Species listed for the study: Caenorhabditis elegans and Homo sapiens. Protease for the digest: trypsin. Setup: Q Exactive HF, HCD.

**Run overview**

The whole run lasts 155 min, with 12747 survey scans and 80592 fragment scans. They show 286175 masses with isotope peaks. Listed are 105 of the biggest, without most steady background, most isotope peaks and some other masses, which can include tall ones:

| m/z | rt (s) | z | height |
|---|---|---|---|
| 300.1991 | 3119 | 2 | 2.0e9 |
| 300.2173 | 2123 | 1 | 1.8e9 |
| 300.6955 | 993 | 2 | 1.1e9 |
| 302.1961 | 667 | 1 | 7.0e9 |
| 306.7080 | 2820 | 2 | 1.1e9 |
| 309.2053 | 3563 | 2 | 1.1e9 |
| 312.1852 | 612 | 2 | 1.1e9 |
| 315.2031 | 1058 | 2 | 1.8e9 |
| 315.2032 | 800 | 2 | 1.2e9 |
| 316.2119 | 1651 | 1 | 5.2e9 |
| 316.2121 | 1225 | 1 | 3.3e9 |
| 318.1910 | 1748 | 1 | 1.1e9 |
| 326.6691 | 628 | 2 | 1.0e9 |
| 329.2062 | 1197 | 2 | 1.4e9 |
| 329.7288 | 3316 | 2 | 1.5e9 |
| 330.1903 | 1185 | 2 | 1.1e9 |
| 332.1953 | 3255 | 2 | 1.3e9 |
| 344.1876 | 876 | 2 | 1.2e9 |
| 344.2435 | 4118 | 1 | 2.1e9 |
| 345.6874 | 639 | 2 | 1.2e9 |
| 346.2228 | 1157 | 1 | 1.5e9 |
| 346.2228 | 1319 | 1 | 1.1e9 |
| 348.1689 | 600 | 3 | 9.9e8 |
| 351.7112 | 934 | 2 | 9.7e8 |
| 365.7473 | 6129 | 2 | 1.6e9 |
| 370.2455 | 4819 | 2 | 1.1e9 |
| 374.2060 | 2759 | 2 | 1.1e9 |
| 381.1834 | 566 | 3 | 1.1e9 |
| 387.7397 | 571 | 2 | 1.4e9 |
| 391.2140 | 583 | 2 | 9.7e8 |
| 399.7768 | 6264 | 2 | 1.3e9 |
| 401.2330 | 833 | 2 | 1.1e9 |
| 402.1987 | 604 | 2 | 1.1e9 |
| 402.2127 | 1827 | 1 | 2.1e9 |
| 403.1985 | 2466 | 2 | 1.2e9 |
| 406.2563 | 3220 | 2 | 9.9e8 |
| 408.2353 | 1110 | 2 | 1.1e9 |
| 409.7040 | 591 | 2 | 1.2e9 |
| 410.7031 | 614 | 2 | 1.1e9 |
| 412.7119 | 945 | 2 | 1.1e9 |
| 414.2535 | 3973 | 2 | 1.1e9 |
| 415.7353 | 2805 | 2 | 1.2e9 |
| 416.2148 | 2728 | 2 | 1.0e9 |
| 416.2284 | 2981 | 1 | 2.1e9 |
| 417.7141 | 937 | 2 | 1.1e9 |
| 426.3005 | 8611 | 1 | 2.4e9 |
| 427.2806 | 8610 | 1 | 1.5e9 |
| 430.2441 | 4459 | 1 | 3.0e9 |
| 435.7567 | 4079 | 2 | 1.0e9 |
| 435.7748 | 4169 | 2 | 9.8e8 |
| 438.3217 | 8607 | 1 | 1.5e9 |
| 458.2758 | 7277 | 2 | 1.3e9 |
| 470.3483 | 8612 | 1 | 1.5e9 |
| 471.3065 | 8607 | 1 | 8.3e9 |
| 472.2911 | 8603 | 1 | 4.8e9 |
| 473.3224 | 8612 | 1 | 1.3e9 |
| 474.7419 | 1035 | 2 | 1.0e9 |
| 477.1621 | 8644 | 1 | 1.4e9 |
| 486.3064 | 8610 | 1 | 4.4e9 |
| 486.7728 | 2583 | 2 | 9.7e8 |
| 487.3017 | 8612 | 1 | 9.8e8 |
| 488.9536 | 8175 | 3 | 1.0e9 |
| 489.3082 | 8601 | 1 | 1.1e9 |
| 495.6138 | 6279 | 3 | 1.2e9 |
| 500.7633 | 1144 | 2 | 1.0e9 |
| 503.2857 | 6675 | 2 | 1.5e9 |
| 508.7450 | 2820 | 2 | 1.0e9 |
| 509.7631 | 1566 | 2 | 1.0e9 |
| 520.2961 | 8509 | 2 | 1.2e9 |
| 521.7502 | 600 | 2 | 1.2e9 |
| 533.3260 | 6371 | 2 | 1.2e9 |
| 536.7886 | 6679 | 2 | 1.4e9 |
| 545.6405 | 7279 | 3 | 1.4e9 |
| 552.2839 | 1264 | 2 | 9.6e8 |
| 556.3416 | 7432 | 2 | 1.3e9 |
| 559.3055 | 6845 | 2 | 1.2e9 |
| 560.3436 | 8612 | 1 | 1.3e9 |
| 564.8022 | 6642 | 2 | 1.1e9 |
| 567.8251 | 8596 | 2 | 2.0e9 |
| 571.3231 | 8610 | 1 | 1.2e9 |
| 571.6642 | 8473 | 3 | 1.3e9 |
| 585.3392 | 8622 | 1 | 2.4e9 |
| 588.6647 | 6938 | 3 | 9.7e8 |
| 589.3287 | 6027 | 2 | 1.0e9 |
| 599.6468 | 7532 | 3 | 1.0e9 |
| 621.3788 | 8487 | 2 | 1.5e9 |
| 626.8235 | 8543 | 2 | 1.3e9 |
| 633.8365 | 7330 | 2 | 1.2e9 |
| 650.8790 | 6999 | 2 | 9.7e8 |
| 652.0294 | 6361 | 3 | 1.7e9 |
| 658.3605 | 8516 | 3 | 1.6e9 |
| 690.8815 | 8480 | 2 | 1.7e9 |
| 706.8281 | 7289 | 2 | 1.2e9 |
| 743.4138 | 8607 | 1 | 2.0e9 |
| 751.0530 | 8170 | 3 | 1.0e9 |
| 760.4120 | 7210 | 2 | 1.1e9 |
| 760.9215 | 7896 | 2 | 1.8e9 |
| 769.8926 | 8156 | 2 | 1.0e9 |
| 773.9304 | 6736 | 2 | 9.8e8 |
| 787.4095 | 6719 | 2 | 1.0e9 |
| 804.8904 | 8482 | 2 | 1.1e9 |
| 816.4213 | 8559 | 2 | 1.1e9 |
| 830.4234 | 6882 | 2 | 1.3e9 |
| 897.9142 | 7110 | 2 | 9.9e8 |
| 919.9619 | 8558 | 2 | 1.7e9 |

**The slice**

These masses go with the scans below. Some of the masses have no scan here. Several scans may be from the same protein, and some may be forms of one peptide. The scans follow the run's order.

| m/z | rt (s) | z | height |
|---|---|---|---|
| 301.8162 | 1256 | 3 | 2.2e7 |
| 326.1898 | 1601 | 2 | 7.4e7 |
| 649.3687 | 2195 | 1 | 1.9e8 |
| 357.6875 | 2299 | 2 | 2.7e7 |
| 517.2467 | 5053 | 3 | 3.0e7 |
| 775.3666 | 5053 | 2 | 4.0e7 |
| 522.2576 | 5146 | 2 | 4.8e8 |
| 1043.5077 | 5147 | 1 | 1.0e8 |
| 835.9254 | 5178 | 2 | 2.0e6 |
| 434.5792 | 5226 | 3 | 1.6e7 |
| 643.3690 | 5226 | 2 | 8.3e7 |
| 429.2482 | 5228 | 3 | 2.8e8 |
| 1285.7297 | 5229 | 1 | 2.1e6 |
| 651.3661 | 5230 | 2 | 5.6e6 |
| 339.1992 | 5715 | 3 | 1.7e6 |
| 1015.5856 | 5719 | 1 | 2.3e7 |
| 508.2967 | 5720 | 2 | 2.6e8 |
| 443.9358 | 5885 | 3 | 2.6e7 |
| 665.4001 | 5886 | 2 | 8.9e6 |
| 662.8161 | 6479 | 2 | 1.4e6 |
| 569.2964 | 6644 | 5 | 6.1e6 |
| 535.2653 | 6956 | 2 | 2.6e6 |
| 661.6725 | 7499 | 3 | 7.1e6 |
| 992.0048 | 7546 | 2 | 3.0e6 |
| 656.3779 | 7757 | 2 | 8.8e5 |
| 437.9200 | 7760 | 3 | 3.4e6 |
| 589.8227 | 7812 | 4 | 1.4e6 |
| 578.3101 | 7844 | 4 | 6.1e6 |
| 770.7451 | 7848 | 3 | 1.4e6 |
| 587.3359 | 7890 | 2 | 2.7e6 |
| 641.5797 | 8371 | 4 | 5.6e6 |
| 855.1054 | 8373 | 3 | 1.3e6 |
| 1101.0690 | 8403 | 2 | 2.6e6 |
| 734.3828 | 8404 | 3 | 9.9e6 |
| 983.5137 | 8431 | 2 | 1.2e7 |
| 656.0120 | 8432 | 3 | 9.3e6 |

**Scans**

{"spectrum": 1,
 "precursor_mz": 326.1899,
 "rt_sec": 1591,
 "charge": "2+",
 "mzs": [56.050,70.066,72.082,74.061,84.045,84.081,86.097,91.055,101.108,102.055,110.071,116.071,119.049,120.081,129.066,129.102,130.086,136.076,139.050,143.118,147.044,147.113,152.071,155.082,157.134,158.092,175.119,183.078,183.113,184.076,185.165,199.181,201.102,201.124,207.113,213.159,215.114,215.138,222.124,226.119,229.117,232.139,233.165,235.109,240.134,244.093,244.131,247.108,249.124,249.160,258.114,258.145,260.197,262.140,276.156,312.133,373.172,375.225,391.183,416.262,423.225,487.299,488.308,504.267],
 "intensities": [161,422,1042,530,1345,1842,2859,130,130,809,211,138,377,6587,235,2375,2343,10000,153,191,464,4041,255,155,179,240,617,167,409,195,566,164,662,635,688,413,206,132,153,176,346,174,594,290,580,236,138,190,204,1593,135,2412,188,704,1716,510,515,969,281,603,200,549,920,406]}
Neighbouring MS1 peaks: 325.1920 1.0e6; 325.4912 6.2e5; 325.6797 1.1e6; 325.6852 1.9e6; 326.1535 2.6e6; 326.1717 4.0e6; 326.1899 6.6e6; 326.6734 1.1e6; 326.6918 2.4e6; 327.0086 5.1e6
Possible peptides: unassigned

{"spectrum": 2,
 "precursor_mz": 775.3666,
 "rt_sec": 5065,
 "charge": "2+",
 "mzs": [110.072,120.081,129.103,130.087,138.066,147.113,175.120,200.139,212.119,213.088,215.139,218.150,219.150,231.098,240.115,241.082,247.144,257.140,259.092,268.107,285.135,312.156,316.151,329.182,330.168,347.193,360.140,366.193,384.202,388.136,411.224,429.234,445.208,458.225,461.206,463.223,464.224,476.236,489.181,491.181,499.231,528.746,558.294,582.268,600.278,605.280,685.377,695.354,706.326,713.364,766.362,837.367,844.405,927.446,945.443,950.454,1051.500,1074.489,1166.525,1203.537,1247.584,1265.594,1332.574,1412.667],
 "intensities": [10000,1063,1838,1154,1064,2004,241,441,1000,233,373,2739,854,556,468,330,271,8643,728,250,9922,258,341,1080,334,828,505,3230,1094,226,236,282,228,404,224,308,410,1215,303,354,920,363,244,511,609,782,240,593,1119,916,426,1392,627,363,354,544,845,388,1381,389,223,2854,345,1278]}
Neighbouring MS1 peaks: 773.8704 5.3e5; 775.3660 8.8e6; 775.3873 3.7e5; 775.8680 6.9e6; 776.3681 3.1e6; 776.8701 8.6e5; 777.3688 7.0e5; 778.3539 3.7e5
Possible peptides:
#1 HFVDTIMTEEEAK: 99%
Ion assignments: 110.072 is immonium H, 285.135 is b2+, 257.140 is a2+, 366.193 is b3-H2O+, 1265.594 is y11+, 218.150 is y2+, 147.113 is y1+, 129.103 is y1-H2O+, 837.367 is y7+, 1166.525 is y10+, 1412.667 is y12+, 476.236 is y4+, 130.087 is y1-NH3+, 706.326 is y6+, 384.202 is b3+, 329.182 is y3-H2O+, 120.081 is immonium F, 499.231 is b4+, 713.364 is b6+, 219.150 is internal-FV-CO, 1051.500 is y9+, 347.193 is y3+, 605.280 is y5+, 259.092 is internal-EE, 844.405 is b7+, 600.278 is b5+, 695.354 is b6-H2O+, 231.098 is internal-TE, 950.454 is y8+, 582.268 is b5-H2O+, 360.140 is internal-TEE, 200.139 is y2-H2O+, 766.362 is parent-H2O++, 464.224 is b8-H2O++, 458.225 is y4-H2O+, 1203.537 is b10+, 1074.489 is b9+, 215.139 is internal-TI, 927.446 is b8-H2O+, 528.746 is b9-H2O++, 491.181 is internal-MTEE, 945.443 is b8+, 1332.574 is b11+, 316.151 is internal-VDT, 330.168 is y3-NH3+, 241.082 is internal-EE-H2O, 489.181 is internal-TEEE, 429.234 is internal-VDTI, 247.144 is internal-FV, 213.088 is internal-TE-H2O, 388.136 is internal-EEE, 461.206 is internal-DTIM, 1247.584 is y11-H2O+

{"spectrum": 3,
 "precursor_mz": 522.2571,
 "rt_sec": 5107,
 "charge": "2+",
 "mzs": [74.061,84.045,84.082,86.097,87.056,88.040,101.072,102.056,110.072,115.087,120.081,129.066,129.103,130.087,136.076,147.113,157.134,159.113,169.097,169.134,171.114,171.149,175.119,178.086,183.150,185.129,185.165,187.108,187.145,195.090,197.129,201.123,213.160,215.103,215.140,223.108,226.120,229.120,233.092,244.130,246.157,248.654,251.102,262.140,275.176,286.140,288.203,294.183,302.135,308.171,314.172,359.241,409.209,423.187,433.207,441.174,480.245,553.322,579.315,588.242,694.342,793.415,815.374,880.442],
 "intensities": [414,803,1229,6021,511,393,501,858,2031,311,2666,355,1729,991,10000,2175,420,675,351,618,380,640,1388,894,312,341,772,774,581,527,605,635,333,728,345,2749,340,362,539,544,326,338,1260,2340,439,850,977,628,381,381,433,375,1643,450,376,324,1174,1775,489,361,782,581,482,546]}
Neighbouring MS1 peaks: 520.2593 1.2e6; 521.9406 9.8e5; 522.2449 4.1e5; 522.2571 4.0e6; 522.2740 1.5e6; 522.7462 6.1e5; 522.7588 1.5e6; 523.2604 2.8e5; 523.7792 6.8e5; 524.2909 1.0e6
Possible peptides:
#1 YSVDVAFDK: 99%
Ion assignments: 136.076 is immonium Y, 223.108 is a2+, 120.081 is immonium F, 262.140 is y2+, 147.113 is y1+, 129.103 is y1-H2O+, 409.209 is y3+, 251.102 is b2+, 84.082 is immonium K-NH3, 480.245 is y4+, 130.087 is y1-NH3+, 286.140 is internal-DVA, 694.342 is y6+, 187.108 is internal-SV, 215.103 is internal-VD, 159.113 is internal-SV-CO, 793.415 is y7+, 880.442 is y8+, 244.130 is y2-H2O+, 233.092 is b2-H2O+, 579.315 is y5+, 314.172 is internal-VDV, 88.040 is immonium D, 302.135 is internal-SVD, 171.114 is internal-VA, 433.207 is internal-DVAF, 169.097 is internal-SV-H2O

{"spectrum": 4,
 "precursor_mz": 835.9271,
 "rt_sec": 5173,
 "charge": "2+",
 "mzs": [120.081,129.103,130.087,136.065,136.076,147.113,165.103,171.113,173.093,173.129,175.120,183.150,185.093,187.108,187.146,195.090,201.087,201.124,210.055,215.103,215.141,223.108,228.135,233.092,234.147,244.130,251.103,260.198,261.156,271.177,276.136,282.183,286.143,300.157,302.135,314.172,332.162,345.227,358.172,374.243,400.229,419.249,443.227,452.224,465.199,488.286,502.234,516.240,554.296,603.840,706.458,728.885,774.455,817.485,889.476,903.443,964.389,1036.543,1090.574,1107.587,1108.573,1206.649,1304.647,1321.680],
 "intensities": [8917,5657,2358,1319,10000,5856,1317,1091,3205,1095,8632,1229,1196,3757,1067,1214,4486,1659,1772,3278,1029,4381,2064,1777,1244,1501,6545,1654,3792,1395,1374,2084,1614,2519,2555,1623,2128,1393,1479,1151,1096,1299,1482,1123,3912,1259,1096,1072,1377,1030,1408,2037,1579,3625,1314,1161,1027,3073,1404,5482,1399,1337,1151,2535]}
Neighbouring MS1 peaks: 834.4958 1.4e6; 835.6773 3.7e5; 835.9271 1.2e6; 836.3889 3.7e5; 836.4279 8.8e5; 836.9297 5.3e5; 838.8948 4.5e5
Against scan 3, the neutral mass is about 627.34 Da heavier. Recurring here: that scan's b2+ and y1+. Moved by the same mass: that scan's y2+ to 889.476 (y7+ here), y3+ to 1036.543 (y8+ here), y4+ to 1107.587 (y9+ here), y5+ to 1206.649 (y10+ here), y6+ to 1321.680 (y11+ here).
Possible peptides:
#1 YSVDVAFDK[Carbamidomethyl]TNINK: 70%
Ion assignments: 136.076 is immonium Y, 120.081 is immonium F, 251.103 is b2+, 147.113 is y1+, 129.103 is y1-H2O+, 1107.587 is y9+, 223.108 is a2+, 465.199 is b4+, 261.156 is y2+, 187.108 is internal-SV, 215.103 is internal-VD, 1036.543 is y8+, 302.135 is internal-SVD, 1321.680 is y11+, 130.087 is y1-NH3+, 332.162 is b3-H2O+, 228.135 is internal-NI, 233.092 is b2-H2O+, 314.172 is internal-VDV, 286.143 is internal-DVA, 774.455 is y6+, 244.130 is y2-NH3+, 443.227 is internal-TNIN, 554.296 is y9++, 1206.649 is y10+, 889.476 is y7+, 488.286 is y4+, 374.243 is y3+, 1304.647 is y11-NH3+, 171.113 is internal-VA, 516.240 is internal-DK[Carbamidomethyl]TN

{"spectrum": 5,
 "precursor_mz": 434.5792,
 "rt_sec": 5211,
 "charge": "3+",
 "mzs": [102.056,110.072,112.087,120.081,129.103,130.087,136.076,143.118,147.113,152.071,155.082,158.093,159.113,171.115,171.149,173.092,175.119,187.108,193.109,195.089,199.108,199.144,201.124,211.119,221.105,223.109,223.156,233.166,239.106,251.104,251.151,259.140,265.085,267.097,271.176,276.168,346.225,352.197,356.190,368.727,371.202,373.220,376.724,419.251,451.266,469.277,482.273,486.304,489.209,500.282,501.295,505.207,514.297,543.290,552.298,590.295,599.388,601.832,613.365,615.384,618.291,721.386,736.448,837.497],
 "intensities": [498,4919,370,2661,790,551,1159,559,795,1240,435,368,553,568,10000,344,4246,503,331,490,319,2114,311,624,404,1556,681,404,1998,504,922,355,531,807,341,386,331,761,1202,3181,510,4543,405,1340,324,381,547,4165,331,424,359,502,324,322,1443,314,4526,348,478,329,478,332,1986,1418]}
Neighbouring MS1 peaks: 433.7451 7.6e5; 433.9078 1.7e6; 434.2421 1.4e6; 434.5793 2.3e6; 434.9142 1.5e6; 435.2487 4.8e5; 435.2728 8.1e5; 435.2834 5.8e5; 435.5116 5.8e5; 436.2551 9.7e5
Possible peptides: unidentified

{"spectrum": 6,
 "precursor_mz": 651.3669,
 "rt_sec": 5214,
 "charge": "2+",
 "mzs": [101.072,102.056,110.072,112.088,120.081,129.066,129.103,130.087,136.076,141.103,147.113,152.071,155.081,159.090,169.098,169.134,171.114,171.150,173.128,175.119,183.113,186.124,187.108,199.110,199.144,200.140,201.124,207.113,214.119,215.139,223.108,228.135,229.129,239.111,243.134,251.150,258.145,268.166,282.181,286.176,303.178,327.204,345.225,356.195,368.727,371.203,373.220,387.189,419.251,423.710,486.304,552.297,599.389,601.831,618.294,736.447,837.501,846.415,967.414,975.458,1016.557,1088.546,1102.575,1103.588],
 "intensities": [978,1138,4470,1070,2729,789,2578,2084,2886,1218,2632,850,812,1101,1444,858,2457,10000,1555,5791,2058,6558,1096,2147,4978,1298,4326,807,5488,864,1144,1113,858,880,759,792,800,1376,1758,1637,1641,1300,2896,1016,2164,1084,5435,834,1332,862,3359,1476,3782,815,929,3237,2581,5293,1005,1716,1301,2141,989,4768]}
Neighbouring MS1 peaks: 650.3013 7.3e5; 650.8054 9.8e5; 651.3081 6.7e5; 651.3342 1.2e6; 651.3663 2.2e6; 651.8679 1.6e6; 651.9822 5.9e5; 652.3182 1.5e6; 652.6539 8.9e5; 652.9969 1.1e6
Possible peptides: not identified

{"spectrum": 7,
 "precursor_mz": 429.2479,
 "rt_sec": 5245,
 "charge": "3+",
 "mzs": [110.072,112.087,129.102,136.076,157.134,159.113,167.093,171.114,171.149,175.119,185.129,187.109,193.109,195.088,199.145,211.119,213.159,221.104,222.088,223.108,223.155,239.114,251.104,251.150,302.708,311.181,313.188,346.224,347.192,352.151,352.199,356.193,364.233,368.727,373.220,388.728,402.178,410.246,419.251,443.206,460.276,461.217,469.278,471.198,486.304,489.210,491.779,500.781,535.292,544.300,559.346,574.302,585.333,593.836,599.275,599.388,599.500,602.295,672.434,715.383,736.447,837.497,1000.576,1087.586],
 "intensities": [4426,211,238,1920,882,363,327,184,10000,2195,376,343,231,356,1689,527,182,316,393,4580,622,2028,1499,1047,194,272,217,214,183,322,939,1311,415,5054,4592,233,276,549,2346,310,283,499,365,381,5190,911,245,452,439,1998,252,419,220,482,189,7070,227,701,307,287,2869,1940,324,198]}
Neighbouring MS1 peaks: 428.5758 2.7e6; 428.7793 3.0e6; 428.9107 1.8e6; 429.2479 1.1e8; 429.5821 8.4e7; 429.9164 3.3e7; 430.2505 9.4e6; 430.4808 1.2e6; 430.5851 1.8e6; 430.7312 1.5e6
Possible peptides:
#1 VVSYTHLLPTR: 99%
Ion assignments: 171.149 is a2+, 599.388 is y5+, 486.304 is y4+, 368.727 is y6++, 373.220 is y3+, 223.108 is internal-SY-CO, 110.072 is immonium H, 736.447 is y6+, 419.251 is y7++, 175.119 is y1+, 239.114 is internal-TH, 544.300 is y9++, 837.497 is y7+, 136.076 is immonium Y, 199.145 is b2+, 251.104 is internal-SY, 356.193 is y3-NH3+, 251.150 is internal-HL, 352.199 is internal-THL, 489.210 is internal-SYTH, 223.155 is internal-HL-CO, 410.246 is y7-H2O++, 211.119 is internal-TH-CO, 593.836 is y10++, 500.781 is y8++, 535.292 is y9-H2O++, 364.233 is internal-HLL, 469.278 is y4-NH3+, 159.113 is internal-VS-CO, 187.109 is internal-VS, 352.151 is internal-SYT, 221.104 is internal-TH-H2O, 402.178 is internal-YTH, 491.779 is y8-H2O++, 112.087 is immonium R-NH3, 1087.586 is y9+

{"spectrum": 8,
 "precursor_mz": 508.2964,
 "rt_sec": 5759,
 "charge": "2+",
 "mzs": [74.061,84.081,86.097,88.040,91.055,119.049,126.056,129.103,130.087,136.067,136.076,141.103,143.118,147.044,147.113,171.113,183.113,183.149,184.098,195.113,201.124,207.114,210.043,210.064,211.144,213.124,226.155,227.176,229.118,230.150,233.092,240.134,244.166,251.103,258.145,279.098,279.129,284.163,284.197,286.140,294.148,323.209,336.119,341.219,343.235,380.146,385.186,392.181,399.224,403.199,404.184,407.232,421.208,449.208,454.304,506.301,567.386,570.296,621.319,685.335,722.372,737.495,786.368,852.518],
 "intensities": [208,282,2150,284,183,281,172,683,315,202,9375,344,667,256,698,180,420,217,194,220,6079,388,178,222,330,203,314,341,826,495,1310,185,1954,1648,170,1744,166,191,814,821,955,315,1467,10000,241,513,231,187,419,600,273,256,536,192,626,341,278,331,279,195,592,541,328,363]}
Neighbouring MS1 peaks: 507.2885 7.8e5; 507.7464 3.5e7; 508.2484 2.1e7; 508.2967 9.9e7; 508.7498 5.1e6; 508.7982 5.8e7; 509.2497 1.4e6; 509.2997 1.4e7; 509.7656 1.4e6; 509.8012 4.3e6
Possible peptides:
#1 YDGIILPPK: 99%
Ion assignments: 341.219 is y3+, 136.076 is immonium Y, 86.097 is immonium L/I, 244.166 is y2+, 279.098 is b2+, 251.103 is a2+, 336.119 is b3+, 286.140 is internal-DGI, 284.197 is y5++, 147.113 is y1+, 129.103 is y1-H2O+, 143.118 is internal-GI-CO, 454.304 is y4+, 737.495 is y7+, 421.208 is a4+, 399.224 is internal-DGII, 852.518 is y8+, 227.176 is internal-II, 211.144 is internal-LP, 130.087 is y1-NH3+, 323.209 is y3-H2O+, 226.155 is y2-H2O+, 88.040 is immonium D, 84.081 is immonium K-NH3, 567.386 is y5+, 195.113 is internal-PP, 183.149 is internal-LP-CO, 449.208 is b4+, 171.113 is internal-GI

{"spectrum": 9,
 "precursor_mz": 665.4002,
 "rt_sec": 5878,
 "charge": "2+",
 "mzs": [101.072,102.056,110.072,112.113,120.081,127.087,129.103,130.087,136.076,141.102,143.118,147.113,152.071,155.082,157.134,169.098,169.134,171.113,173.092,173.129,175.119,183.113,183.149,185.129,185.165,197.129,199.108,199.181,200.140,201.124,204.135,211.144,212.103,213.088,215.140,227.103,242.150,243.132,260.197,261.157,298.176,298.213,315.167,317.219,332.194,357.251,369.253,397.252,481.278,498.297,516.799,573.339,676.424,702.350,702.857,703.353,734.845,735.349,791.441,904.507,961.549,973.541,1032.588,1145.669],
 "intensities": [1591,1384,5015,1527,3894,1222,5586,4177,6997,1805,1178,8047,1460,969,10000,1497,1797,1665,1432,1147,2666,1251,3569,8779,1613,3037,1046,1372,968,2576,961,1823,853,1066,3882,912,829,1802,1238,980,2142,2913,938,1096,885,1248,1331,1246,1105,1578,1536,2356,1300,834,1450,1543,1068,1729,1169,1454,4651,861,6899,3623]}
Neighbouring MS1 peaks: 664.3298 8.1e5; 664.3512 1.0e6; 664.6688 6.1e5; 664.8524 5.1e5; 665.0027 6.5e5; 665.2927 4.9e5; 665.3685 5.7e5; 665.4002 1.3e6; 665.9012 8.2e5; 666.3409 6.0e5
Possible peptides:
#1 AIIAGIDRYPLK: 99%
Ion assignments: 157.134 is a2+, 185.129 is b2+, 147.113 is y1+, 136.076 is immonium Y, 1032.588 is y9+, 129.103 is y1-H2O+, 961.549 is y8+, 130.087 is y1-NH3+, 1145.669 is y10+, 183.149 is internal-PL-CO, 298.213 is b3+, 573.339 is y10++, 211.144 is internal-PL, 171.113 is internal-GI, 516.799 is y9++, 369.253 is b4+, 676.424 is y5+, 357.251 is y3+, 260.197 is y2+, 143.118 is internal-GI-CO, 791.441 is y6+, 481.278 is y8++, 973.541 is b9+, 242.150 is internal-IAG

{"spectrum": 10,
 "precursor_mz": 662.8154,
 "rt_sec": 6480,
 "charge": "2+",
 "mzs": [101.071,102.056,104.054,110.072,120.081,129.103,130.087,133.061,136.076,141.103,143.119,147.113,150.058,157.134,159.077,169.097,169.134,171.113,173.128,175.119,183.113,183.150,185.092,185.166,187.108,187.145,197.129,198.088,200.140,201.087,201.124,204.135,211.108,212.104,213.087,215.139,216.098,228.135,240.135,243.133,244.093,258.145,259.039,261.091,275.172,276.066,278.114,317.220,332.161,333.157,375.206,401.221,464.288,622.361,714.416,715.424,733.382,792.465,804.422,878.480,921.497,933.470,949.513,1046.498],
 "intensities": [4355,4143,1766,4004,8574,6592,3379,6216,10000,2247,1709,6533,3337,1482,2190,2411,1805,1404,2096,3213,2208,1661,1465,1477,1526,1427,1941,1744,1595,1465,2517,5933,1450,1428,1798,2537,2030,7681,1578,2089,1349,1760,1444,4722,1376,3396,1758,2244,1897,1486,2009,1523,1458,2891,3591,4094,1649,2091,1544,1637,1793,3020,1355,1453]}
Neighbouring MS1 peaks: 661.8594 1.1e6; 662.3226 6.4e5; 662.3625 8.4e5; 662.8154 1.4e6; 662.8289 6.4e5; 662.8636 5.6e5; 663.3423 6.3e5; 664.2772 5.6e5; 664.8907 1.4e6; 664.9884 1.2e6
Possible peptides:
#1 DC[Carbamidomethyl]QEGISAFIGK: 99%
Ion assignments: 120.081 is immonium F, 129.103 is y1-H2O+, 147.113 is y1+, 204.135 is y2+, 101.071 is immonium Q, 102.056 is immonium E, 276.066 is b2+, 130.087 is y1-NH3+, 622.361 is y6+, 317.220 is y3+, 792.465 is y8+, 258.145 is internal-GIS, 240.135 is internal-GIS-H2O, 187.108 is y2-NH3+, 464.288 is y4+

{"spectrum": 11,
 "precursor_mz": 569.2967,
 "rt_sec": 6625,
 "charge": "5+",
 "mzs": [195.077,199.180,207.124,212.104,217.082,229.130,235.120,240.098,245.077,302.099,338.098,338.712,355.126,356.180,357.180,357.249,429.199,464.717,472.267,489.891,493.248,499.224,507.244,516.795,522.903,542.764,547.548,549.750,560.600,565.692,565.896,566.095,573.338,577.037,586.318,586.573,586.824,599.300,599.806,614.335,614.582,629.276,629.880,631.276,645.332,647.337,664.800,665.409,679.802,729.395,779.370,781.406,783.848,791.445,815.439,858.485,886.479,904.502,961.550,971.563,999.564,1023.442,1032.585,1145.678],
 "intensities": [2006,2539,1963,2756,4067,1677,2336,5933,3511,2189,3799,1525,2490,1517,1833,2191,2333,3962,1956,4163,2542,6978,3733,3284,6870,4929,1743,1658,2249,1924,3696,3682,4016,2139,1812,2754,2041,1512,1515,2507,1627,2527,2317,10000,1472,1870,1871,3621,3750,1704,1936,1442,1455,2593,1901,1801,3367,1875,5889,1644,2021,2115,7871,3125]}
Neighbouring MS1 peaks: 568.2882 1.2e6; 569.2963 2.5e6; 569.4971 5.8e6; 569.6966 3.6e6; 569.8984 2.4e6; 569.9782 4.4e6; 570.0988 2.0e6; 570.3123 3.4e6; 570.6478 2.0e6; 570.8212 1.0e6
Relative to scan 9, the neutral mass is about 1512.66 Da heavier. Shared peaks include scan 9's y3+, y6+, y8+, y9+, y9++, y10+ and y10++.
Possible peptides:
#1 QQDEGVSDRTYPHAIIAGIDRYPLK: 90%
Ion assignments: 631.276 is b11-H2O++, 1032.585 is y9+, 499.224 is b9-H2O++, 240.098 is b2-NH3+, 961.550 is y8+, 217.082 is internal-DE-CO, 573.338 is y10++, 679.802 is b12-H2O++, 565.896 is parent-NH3^5, 566.095 is parent-NH3^5 13C, 665.409 is y12++, 245.077 is internal-DE, 516.795 is y9++, 1145.678 is y10+, 791.445 is y6+, 355.126 is b3-NH3+, 235.120 is internal-PH, 629.880 is y11++, 357.249 is y3+, 302.099 is internal-DEG, 207.124 is internal-PH-CO, 472.267 is y8-H2O++, 565.692 is parent-H2O^5, 357.180 is internal-AGID, 729.395 is y19+++, 229.130 is a2+, 549.750 is b10-H2O++, 338.712 is y5++, 783.848 is b14-H2O++

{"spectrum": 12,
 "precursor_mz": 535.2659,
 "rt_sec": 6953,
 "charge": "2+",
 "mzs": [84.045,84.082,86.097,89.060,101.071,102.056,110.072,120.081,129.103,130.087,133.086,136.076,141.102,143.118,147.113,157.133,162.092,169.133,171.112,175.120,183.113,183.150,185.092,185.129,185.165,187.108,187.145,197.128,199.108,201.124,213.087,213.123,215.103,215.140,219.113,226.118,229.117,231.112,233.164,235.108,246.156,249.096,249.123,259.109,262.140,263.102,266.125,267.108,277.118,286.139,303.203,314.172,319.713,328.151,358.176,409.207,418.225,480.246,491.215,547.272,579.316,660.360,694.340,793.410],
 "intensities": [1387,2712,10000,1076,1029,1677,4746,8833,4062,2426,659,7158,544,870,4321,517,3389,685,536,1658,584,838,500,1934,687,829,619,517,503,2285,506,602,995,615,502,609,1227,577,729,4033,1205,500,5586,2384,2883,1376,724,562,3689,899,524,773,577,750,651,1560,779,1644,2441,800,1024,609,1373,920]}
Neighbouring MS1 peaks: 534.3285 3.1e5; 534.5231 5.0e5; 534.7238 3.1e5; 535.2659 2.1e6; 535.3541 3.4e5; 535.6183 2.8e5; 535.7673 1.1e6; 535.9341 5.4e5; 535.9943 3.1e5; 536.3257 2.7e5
Relative to scan 3, the neutral mass is about 26.02 Da heavier. The peaks in common include that scan's y1+, y2+, y3+, y4+, y5+, y6+ and y7+. Moved by the same mass: scan 3's b2+ to 277.118.
Possible peptides:
#1 [Delta:H(2)C(2)]-YSVDVAFDK: 85%
Ion assignments: 120.081 is immonium F, 136.076 is immonium Y, 249.123 is a2+, 147.113 is y1+, 129.103 is y1-H2O+, 235.108 is internal-FD-CO, 277.118 is b2+, 162.092 is a1+, 262.140 is y2+, 84.082 is immonium K-NH3, 491.215 is b4+, 130.087 is y1-NH3+, 259.109 is b2-H2O+, 480.246 is y4+, 409.207 is y3+, 263.102 is internal-FD, 694.340 is y6+, 579.316 is y5+, 215.103 is internal-VD, 793.410 is y7+, 286.139 is internal-DVA, 143.118 is internal-VA-CO, 187.108 is internal-SV, 314.172 is internal-VDV, 358.176 is b3-H2O+, 171.112 is internal-VA, 219.113 is internal-AF

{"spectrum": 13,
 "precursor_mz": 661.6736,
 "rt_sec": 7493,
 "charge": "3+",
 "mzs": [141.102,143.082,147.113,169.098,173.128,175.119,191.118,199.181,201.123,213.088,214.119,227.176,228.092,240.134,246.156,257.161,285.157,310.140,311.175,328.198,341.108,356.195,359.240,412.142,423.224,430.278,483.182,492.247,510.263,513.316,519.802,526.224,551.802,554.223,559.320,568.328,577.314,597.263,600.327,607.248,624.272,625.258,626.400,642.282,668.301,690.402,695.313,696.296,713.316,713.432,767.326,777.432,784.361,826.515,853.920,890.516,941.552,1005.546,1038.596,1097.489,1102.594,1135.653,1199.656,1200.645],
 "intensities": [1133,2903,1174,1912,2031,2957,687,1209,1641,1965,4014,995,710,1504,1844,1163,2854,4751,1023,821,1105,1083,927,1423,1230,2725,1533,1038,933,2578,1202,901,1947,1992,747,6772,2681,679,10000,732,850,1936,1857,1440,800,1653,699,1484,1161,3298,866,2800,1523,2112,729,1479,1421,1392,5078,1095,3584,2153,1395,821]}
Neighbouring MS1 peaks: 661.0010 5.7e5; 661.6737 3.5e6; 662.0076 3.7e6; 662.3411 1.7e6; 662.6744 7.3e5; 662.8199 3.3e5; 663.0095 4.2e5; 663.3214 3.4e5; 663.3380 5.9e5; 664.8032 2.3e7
Possible peptides:
#1 AAAAANN[Deamidated]GAAPPDLSLM[Oxidation]ALAR: 65%
#2 AAAAAN[Deamidated]NGAAPPDLSLM[Oxidation]ALAR: 30%
Positional isomers that this scan does not fully resolve.
Ion assignments for the first candidate: 600.327 is y11++, 568.328 is y11-CH4SO++, 1038.596 is y10-CH4SO+, 310.140 is internal-PPD, 214.119 is b3+, 1102.594 is y10+, 713.432 is y7-CH4SO+, 175.119 is y1+, 143.082 is b2+, 285.157 is b4+, 777.432 is y7+, 430.278 is y4+, 577.314 is y5+, 513.316 is y5-CH4SO+, 1135.653 is y11-CH4SO+, 826.515 is y8-CH4SO+, 173.128 is internal-LS-CO, 213.088 is internal-PD, 551.802 is y10++, 625.258 is b8-NH3+, 169.098 is internal-AP, 626.400 is y6-CH4SO+, 246.156 is y2+, 690.402 is y6+, 201.123 is internal-LS, 784.361 is b10+, 240.134 is internal-AAP, 696.296 is b9-NH3+, 890.516 is y8+, 642.282 is b8+, 1199.656 is y11+, 1005.546 is y9+, 423.224 is internal-PPDL, 519.802 is y10-CH4SO++, 257.161 is a4+, 713.316 is b9+, 141.102 is internal-AP-CO, 356.195 is b5+, 359.240 is y3+, 767.326 is b10-NH3+, 624.272 is b8-H2O+, 328.198 is a5+, 695.313 is b9-H2O+

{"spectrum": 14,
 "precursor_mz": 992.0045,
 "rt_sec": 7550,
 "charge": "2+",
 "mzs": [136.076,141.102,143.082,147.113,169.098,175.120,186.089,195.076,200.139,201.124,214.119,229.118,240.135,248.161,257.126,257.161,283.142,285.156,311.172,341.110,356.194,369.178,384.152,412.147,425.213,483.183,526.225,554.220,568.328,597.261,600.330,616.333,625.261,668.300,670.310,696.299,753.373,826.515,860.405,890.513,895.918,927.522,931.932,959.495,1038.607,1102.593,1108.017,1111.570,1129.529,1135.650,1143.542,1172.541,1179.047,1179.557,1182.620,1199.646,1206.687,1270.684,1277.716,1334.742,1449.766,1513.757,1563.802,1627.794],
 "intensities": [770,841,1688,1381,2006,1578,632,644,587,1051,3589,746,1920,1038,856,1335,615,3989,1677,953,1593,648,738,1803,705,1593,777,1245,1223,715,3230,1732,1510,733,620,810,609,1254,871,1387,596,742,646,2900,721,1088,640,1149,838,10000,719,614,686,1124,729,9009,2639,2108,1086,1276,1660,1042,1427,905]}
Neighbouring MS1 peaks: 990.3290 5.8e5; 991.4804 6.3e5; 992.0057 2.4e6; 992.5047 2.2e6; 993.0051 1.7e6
Possible peptides:
#1 AAAAANN[Deamidated]GAAPPDLSLM[Oxidation]ALAR: 90%
Ion assignments: 1135.650 is y11-CH4SO+, 1199.646 is y11+, 285.156 is b4+, 214.119 is b3+, 600.330 is y11++, 1206.687 is y12-CH4SO+, 1270.684 is y12+, 240.135 is internal-AAP, 143.082 is b2+, 1449.766 is y15-CH4SO+, 356.194 is b5+, 175.120 is y1+, 625.261 is b8-NH3+, 890.513 is y8+, 257.161 is a4+, 1334.742 is y14-CH4SO+, 826.515 is y8-CH4SO+, 568.328 is y11-CH4SO++, 1102.593 is y10+, 1277.716 is y13-CH4SO+, 1513.757 is y15+, 257.126 is internal-AAN, 696.299 is b9-NH3+, 1182.620 is y11-NH3+

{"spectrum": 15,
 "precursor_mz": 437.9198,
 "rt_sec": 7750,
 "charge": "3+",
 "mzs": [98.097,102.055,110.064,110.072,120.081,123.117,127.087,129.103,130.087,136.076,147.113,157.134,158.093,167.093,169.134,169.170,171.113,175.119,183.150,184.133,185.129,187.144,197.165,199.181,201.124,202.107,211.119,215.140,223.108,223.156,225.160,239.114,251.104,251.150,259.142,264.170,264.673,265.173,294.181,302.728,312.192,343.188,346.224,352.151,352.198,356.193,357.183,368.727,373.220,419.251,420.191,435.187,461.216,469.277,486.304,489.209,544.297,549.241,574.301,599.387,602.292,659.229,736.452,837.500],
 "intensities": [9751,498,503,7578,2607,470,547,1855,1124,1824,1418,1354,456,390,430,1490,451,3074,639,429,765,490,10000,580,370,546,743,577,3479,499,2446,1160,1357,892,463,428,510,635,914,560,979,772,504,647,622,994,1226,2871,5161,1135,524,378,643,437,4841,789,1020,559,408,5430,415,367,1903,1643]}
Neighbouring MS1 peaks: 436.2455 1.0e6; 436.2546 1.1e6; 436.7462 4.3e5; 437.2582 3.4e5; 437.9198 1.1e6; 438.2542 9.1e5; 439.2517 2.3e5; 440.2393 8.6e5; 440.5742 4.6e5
Against scan 7, this peptide measures about 26.02 Da heavier. Shared peaks include that scan's y3+, y4+, y5+, y6+, y6++, y7+, y7++ and y9++. Shifted by that mass: scan 7's b2+ to 225.160.
Possible peptides:
#1 [Delta:H(2)C(2)]-VVSYTHLLPTR: 85%
Ion assignments: 197.165 is a2+, 98.097 is a1+, 110.072 is immonium H, 599.387 is y5+, 373.220 is y3+, 486.304 is y4+, 223.108 is internal-SY-CO, 175.119 is y1+, 368.727 is y6++, 225.160 is b2+, 736.452 is y6+, 136.076 is immonium Y, 837.500 is y7+, 251.104 is internal-SY, 357.183 is b6++, 239.114 is internal-TH, 419.251 is y7++, 544.297 is y9++, 356.193 is y3-NH3+, 312.192 is b3+, 294.181 is b3-H2O+, 251.150 is internal-HL, 489.209 is internal-SYTH, 211.119 is internal-TH-CO, 352.151 is internal-SYT, 352.198 is internal-THL, 223.156 is internal-HL-CO, 259.142 is y2-NH3+, 158.093 is y1-NH3+, 469.277 is y4-NH3+

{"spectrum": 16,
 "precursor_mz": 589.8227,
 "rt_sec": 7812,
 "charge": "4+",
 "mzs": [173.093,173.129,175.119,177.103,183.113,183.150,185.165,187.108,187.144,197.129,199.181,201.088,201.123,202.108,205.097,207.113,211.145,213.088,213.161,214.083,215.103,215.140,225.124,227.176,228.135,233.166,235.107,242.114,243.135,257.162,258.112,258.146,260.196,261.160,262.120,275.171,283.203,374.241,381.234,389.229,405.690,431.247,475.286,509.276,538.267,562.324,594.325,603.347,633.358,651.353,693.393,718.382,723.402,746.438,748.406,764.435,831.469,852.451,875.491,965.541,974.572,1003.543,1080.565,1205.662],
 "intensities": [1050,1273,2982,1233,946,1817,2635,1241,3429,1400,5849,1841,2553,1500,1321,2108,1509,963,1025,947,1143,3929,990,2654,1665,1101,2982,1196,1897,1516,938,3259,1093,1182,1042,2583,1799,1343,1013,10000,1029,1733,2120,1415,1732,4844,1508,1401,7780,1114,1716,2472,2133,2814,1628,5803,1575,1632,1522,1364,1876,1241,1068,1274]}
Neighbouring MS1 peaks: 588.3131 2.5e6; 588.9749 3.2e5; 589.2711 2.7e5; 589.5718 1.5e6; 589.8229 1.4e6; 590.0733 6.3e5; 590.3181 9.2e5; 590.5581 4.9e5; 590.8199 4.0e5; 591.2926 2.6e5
Possible peptides:
#1 LIVTHEAPISSGFGAEIASTVQK at M+1: 99%
Ion assignments: 633.358 is y6+, 199.181 is a2+, 764.435 is b7+, 562.324 is y5+, 258.146 is y2-NH3+, 746.438 is y7+, 227.176 is b2+, 275.171 is y2+, 475.286 is y4+, 974.572 is b9+, 431.247 is b8++, 693.393 is b6+, 875.491 is y8+, 257.162 is y2-H2O+, 594.325 is b12-H2O++, 374.241 is y3+, 1205.662 is b12+, 1003.543 is y10+, 262.120 is internal-GFG

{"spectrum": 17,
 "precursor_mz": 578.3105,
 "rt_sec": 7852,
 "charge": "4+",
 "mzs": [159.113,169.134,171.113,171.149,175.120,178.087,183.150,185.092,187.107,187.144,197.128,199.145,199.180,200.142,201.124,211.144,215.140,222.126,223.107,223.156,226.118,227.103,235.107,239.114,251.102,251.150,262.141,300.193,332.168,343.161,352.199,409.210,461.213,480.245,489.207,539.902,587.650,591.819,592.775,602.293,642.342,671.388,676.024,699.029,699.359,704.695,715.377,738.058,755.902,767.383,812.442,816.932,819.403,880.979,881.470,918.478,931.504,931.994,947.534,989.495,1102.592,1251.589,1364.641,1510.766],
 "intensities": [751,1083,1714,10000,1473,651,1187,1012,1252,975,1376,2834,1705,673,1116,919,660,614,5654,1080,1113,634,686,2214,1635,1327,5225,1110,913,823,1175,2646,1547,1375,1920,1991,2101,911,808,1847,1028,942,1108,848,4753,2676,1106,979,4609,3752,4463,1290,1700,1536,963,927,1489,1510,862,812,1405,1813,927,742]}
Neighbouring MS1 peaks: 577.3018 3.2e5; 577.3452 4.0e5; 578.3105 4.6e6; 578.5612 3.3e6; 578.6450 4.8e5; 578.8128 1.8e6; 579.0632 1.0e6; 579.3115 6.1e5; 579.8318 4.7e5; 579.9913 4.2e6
Against scan 7, the neutral mass is about 1024.49 Da heavier. Shared peaks include that scan's b2+. Moved by the same mass, divided by the ion's charge: that scan's y6++ to 880.979 (y15++ here), y7++ to 931.504 (y16++ here).
Possible peptides:
#1 VVSYTHLLPTRYSVDVAFDK: 90%
Ion assignments: 171.149 is a2+, 223.107 is internal-SY-CO, 262.141 is y2+, 699.359 is y12++, 755.902 is y13++, 812.442 is y14++, 199.145 is b2+, 704.695 is y18+++, 409.210 is y3+, 239.114 is internal-TH, 587.650 is y15+++, 489.207 is internal-SYTH, 171.113 is internal-VA, 251.102 is internal-SY, 880.979 is y15++, 931.504 is y16++, 480.245 is y4+, 251.150 is internal-HL, 187.107 is internal-VS, 183.150 is internal-LP-CO, 352.199 is internal-THL, 223.156 is internal-HL-CO, 211.144 is internal-LP, 159.113 is internal-VS-CO

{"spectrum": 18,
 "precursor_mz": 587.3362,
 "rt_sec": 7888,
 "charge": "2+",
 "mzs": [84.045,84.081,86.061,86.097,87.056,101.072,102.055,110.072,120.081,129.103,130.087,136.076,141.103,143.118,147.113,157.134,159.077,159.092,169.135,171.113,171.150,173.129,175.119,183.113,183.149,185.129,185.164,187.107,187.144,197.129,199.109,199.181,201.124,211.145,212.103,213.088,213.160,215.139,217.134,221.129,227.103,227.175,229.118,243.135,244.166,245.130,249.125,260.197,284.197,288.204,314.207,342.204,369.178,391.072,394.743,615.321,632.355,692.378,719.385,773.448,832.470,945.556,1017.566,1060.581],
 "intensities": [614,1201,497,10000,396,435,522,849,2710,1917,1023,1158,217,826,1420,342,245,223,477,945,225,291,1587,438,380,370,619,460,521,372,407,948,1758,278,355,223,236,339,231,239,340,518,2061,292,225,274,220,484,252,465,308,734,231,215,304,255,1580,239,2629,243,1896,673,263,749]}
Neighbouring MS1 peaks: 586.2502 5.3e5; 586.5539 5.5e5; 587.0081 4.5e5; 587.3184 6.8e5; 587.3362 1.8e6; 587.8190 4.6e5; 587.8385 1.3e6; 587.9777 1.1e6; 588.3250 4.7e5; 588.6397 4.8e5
Possible peptides:
#1 IDILSPNFVR: 90%
Ion assignments: 86.097 is immonium L/I, 120.081 is immonium F, 719.385 is y6+, 229.118 is b2+, 832.470 is y7+, 201.124 is a2+, 175.119 is y1+, 632.355 is y5+, 199.181 is internal-IL-CO, 1060.581 is y9+, 342.204 is b3+, 945.556 is y8+, 227.175 is internal-IL, 87.056 is immonium N, 212.103 is internal-PN, 314.207 is a3+, 615.321 is y5-NH3+

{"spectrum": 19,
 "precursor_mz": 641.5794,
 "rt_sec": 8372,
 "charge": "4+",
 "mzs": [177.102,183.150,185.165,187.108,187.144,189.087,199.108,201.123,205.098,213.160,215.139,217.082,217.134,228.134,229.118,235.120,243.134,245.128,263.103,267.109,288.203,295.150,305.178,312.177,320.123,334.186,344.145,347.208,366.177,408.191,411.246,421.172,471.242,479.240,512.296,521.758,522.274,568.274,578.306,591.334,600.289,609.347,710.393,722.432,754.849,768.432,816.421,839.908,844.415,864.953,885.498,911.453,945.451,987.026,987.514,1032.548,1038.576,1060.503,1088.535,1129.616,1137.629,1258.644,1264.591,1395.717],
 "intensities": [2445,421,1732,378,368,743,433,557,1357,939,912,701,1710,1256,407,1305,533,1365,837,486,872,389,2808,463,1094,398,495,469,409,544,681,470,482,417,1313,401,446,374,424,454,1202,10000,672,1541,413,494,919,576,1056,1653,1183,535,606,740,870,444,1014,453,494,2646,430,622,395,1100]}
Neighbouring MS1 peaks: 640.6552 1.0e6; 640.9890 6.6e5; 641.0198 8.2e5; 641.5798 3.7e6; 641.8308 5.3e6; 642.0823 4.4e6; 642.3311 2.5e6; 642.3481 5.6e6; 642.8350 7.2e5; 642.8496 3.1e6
Possible peptides:
#1 VAGFDTPFPHVHEPFYLPTVHR: 99%
Ion assignments: 609.347 is y5+, 305.178 is y5++, 1129.616 is y9+, 177.102 is internal-GF-CO, 217.134 is internal-PF-CO, 864.953 is y14++, 722.432 is y6+, 245.128 is internal-PF, 205.098 is internal-GF, 512.296 is y4+, 235.120 is internal-PH, 228.134 is b3+, 600.289 is internal-PHVHE, 885.498 is y7+, 1395.717 is y11+, 320.123 is internal-GFD, 816.421 is y13++, 263.103 is internal-FD, 189.087 is internal-DT-CO, 987.026 is y16++, 217.082 is internal-DT, 411.246 is y3+, 1258.644 is y10+, 839.908 is b15++, 201.123 is internal-TV, 408.191 is internal-PFY, 267.109 is internal-HE, 421.172 is internal-GFDT, 312.177 is y2+, 591.334 is y5-H2O+, 199.108 is internal-TP, 578.306 is internal-PFPHV, 479.240 is internal-PFPH, 366.177 is internal-VHE, 334.186 is internal-PHV, 295.150 is y2-NH3+

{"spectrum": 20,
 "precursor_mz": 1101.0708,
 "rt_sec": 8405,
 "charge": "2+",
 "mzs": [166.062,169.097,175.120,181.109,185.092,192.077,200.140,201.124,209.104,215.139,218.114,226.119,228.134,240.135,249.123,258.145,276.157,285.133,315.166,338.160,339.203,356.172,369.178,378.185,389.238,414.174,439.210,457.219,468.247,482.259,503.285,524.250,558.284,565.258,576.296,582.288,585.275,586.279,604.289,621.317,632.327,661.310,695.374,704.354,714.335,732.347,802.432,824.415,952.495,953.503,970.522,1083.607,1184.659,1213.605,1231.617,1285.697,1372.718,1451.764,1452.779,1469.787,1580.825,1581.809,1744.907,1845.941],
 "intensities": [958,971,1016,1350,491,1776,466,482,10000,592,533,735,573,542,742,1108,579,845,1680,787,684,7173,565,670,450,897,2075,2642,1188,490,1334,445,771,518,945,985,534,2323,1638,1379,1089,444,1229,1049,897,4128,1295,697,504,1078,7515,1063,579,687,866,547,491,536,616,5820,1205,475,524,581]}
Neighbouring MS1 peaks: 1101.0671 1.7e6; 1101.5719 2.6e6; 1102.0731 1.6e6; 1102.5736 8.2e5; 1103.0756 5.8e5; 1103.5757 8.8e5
Possible peptides:
#1 AHFTFQPSTTLPAGLENLEK: 99%
Ion assignments: 209.104 is b2+, 970.522 is y9+, 356.172 is b3+, 1469.787 is y14+, 732.347 is b6+, 457.219 is b4+, 586.279 is b5-H2O+, 439.210 is b4-H2O+, 604.289 is b5+, 181.109 is a2+, 503.285 is y4+, 802.432 is y7+, 1580.825 is y15-NH3+, 468.247 is internal-PAGLE, 258.145 is y2-H2O+, 632.327 is y5+, 953.503 is y9-NH3+, 1083.607 is y10+, 704.354 is a6+, 582.288 is internal-PAGLEN, 169.097 is internal-PA, 576.296 is a5+, 714.335 is b6-H2O+, 1231.617 is b11+, 285.133 is internal-HF, 338.160 is b3-H2O+, 249.123 is internal-FT, 226.119 is internal-QP, 1213.605 is b11-H2O+, 339.203 is internal-LPAG, 1452.779 is y14-NH3+, 215.139 is internal-TL, 1845.941 is y17+, 276.157 is y2+, 1184.659 is y11+, 228.134 is internal-NL, 1285.697 is y12+, 1451.764 is y14-H2O+, 1744.907 is y16+, 185.092 is internal-PS, 1372.718 is y13+, 200.140 is internal-NL-CO, 389.238 is y3+, 524.250 is internal-FTFQ

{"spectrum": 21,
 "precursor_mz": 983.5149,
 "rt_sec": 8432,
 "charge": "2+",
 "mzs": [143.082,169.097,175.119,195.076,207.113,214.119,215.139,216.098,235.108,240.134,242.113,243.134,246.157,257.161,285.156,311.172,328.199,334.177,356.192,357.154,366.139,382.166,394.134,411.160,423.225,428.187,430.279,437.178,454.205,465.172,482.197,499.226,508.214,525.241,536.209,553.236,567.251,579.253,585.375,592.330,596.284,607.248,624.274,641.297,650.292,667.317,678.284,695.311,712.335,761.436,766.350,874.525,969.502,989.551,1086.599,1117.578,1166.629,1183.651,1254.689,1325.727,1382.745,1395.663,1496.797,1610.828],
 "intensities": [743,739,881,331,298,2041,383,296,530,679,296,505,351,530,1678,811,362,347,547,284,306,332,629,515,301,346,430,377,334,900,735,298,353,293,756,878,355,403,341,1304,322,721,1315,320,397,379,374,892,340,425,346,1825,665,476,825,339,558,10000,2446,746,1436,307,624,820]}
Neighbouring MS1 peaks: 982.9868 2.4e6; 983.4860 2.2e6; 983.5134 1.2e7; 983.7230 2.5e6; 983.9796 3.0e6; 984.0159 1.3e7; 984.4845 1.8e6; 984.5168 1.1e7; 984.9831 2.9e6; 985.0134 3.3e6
Against scan 14, the neutral mass is about 16.98 Da lighter. Recurring here: that scan's b2+, b3+, b4+, b5+ and y1+. Shifted by that mass: that scan's y15+ to 1496.797.
Possible peptides:
#1 AAAAANNGAAPPDLSLMALAR: 99%
Ion assignments: 1183.651 is y11+, 1254.689 is y12+, 214.119 is b3+, 874.525 is y8+, 285.156 is b4+, 1382.745 is y14+, 624.274 is b8-NH3+, 592.330 is y11++, 695.311 is b9-NH3+, 175.119 is y1+, 1086.599 is y10+, 1610.828 is y16+, 1325.727 is y13+, 143.082 is b2+, 169.097 is internal-AP, 240.134 is internal-AAP, 1496.797 is y15+, 1166.629 is y11-NH3+, 356.192 is b5+, 257.161 is a4+, 989.551 is y9+, 430.279 is y4+, 761.436 is y7+, 328.199 is a5+, 567.251 is b7-NH3+, 246.157 is y2+, 766.350 is b10-NH3+, 712.335 is b9+, 641.297 is b8+, 423.225 is internal-PPDL, 357.154 is internal-ANNG

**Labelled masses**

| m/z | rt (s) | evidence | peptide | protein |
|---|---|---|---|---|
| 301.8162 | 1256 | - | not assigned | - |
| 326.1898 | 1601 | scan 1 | not assigned | - |
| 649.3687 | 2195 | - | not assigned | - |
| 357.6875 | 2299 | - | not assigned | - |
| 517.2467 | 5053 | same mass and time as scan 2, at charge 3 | HFVDTIMTEEEAK | cyc-1 |
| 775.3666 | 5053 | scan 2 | HFVDTIMTEEEAK | cyc-1 |
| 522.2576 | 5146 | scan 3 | YSVDVAFDK | rpl-27 |
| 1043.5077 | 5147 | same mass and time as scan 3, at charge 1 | YSVDVAFDK | rpl-27 |
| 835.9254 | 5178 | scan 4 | YSVDVAFDK[Carbamidomethyl]TNINK (uncertain) | rpl-27, if the peptide is right |
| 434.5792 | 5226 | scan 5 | not assigned | - |
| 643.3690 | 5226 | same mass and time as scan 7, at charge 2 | VVSYTHLLPTR | rpl-27 |
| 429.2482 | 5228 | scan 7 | VVSYTHLLPTR | rpl-27 |
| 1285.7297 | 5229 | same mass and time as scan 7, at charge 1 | VVSYTHLLPTR | rpl-27 |
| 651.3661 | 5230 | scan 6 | not assigned | - |
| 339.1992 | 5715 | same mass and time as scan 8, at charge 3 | YDGIILPPK | rpl-11.1 (or a close relative) |
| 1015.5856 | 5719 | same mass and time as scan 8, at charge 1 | YDGIILPPK | rpl-11.1 (or a close relative) |
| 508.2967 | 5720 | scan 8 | YDGIILPPK | rpl-11.1 (or a close relative) |
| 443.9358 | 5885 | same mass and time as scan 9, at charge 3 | AIIAGIDRYPLK | rpl-27 |
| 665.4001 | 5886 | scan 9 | AIIAGIDRYPLK | rpl-27 |
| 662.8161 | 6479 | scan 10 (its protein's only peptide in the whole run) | DC[Carbamidomethyl]QEGISAFIGK | ech-2 (rests on one peptide) |
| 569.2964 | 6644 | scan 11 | QQDEGVSDRTYPHAIIAGIDRYPLK | rpl-27 |
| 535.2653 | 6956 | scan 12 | [Delta:H(2)C(2)]-YSVDVAFDK | rpl-27 |
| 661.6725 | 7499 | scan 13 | AAAAANN[Deamidated]GAAPPDLSLM[Oxidation]ALAR (site uncertain) | cyc-1 |
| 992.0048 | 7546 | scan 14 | AAAAANN[Deamidated]GAAPPDLSLM[Oxidation]ALAR | cyc-1 |
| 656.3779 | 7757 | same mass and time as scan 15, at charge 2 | [Delta:H(2)C(2)]-VVSYTHLLPTR | rpl-27 |
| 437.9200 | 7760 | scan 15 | [Delta:H(2)C(2)]-VVSYTHLLPTR | rpl-27 |
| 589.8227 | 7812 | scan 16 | LIVTHEAPISSGFGAEIASTVQK at M+1 | bckd-1b |
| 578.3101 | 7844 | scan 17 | VVSYTHLLPTRYSVDVAFDK | rpl-27 |
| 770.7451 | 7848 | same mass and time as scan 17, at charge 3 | VVSYTHLLPTRYSVDVAFDK | rpl-27 |
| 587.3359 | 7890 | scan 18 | IDILSPNFVR | ppfr-1 |
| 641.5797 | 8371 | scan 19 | VAGFDTPFPHVHEPFYLPTVHR | bckd-1b |
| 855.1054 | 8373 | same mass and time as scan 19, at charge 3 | VAGFDTPFPHVHEPFYLPTVHR | bckd-1b |
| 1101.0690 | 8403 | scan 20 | AHFTFQPSTTLPAGLENLEK | bckd-1b |
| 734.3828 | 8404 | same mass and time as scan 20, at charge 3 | AHFTFQPSTTLPAGLENLEK | bckd-1b |
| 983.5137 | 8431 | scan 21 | AAAAANNGAAPPDLSLMALAR | cyc-1 |
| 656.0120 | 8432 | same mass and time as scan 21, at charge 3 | AAAAANNGAAPPDLSLMALAR | cyc-1 |

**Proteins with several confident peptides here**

- Scans 2, 13, 14 and 21: 2 peptides of Cytochrome c domain-containing protein (cyc-1, Q18853). These scans cover residues 87-99 and 136-156 of its 285 residues.
- Scans 3, 7, 9, 11, 12, 15 and 17: 5 peptides of Large ribosomal subunit protein eL27 (rpl-27, P91914). These scans cover residues 28-52 and 74-93 of its 136 residues. Scan 4 may belong here too.
- Scans 16, 19 and 20: 3 peptides of 2-oxoisovalerate dehydrogenase subunit beta, mitochondrial (bckd-1b, Q93619). These scans cover residues 23-42, 299-321 and 334-355 of its 366 residues.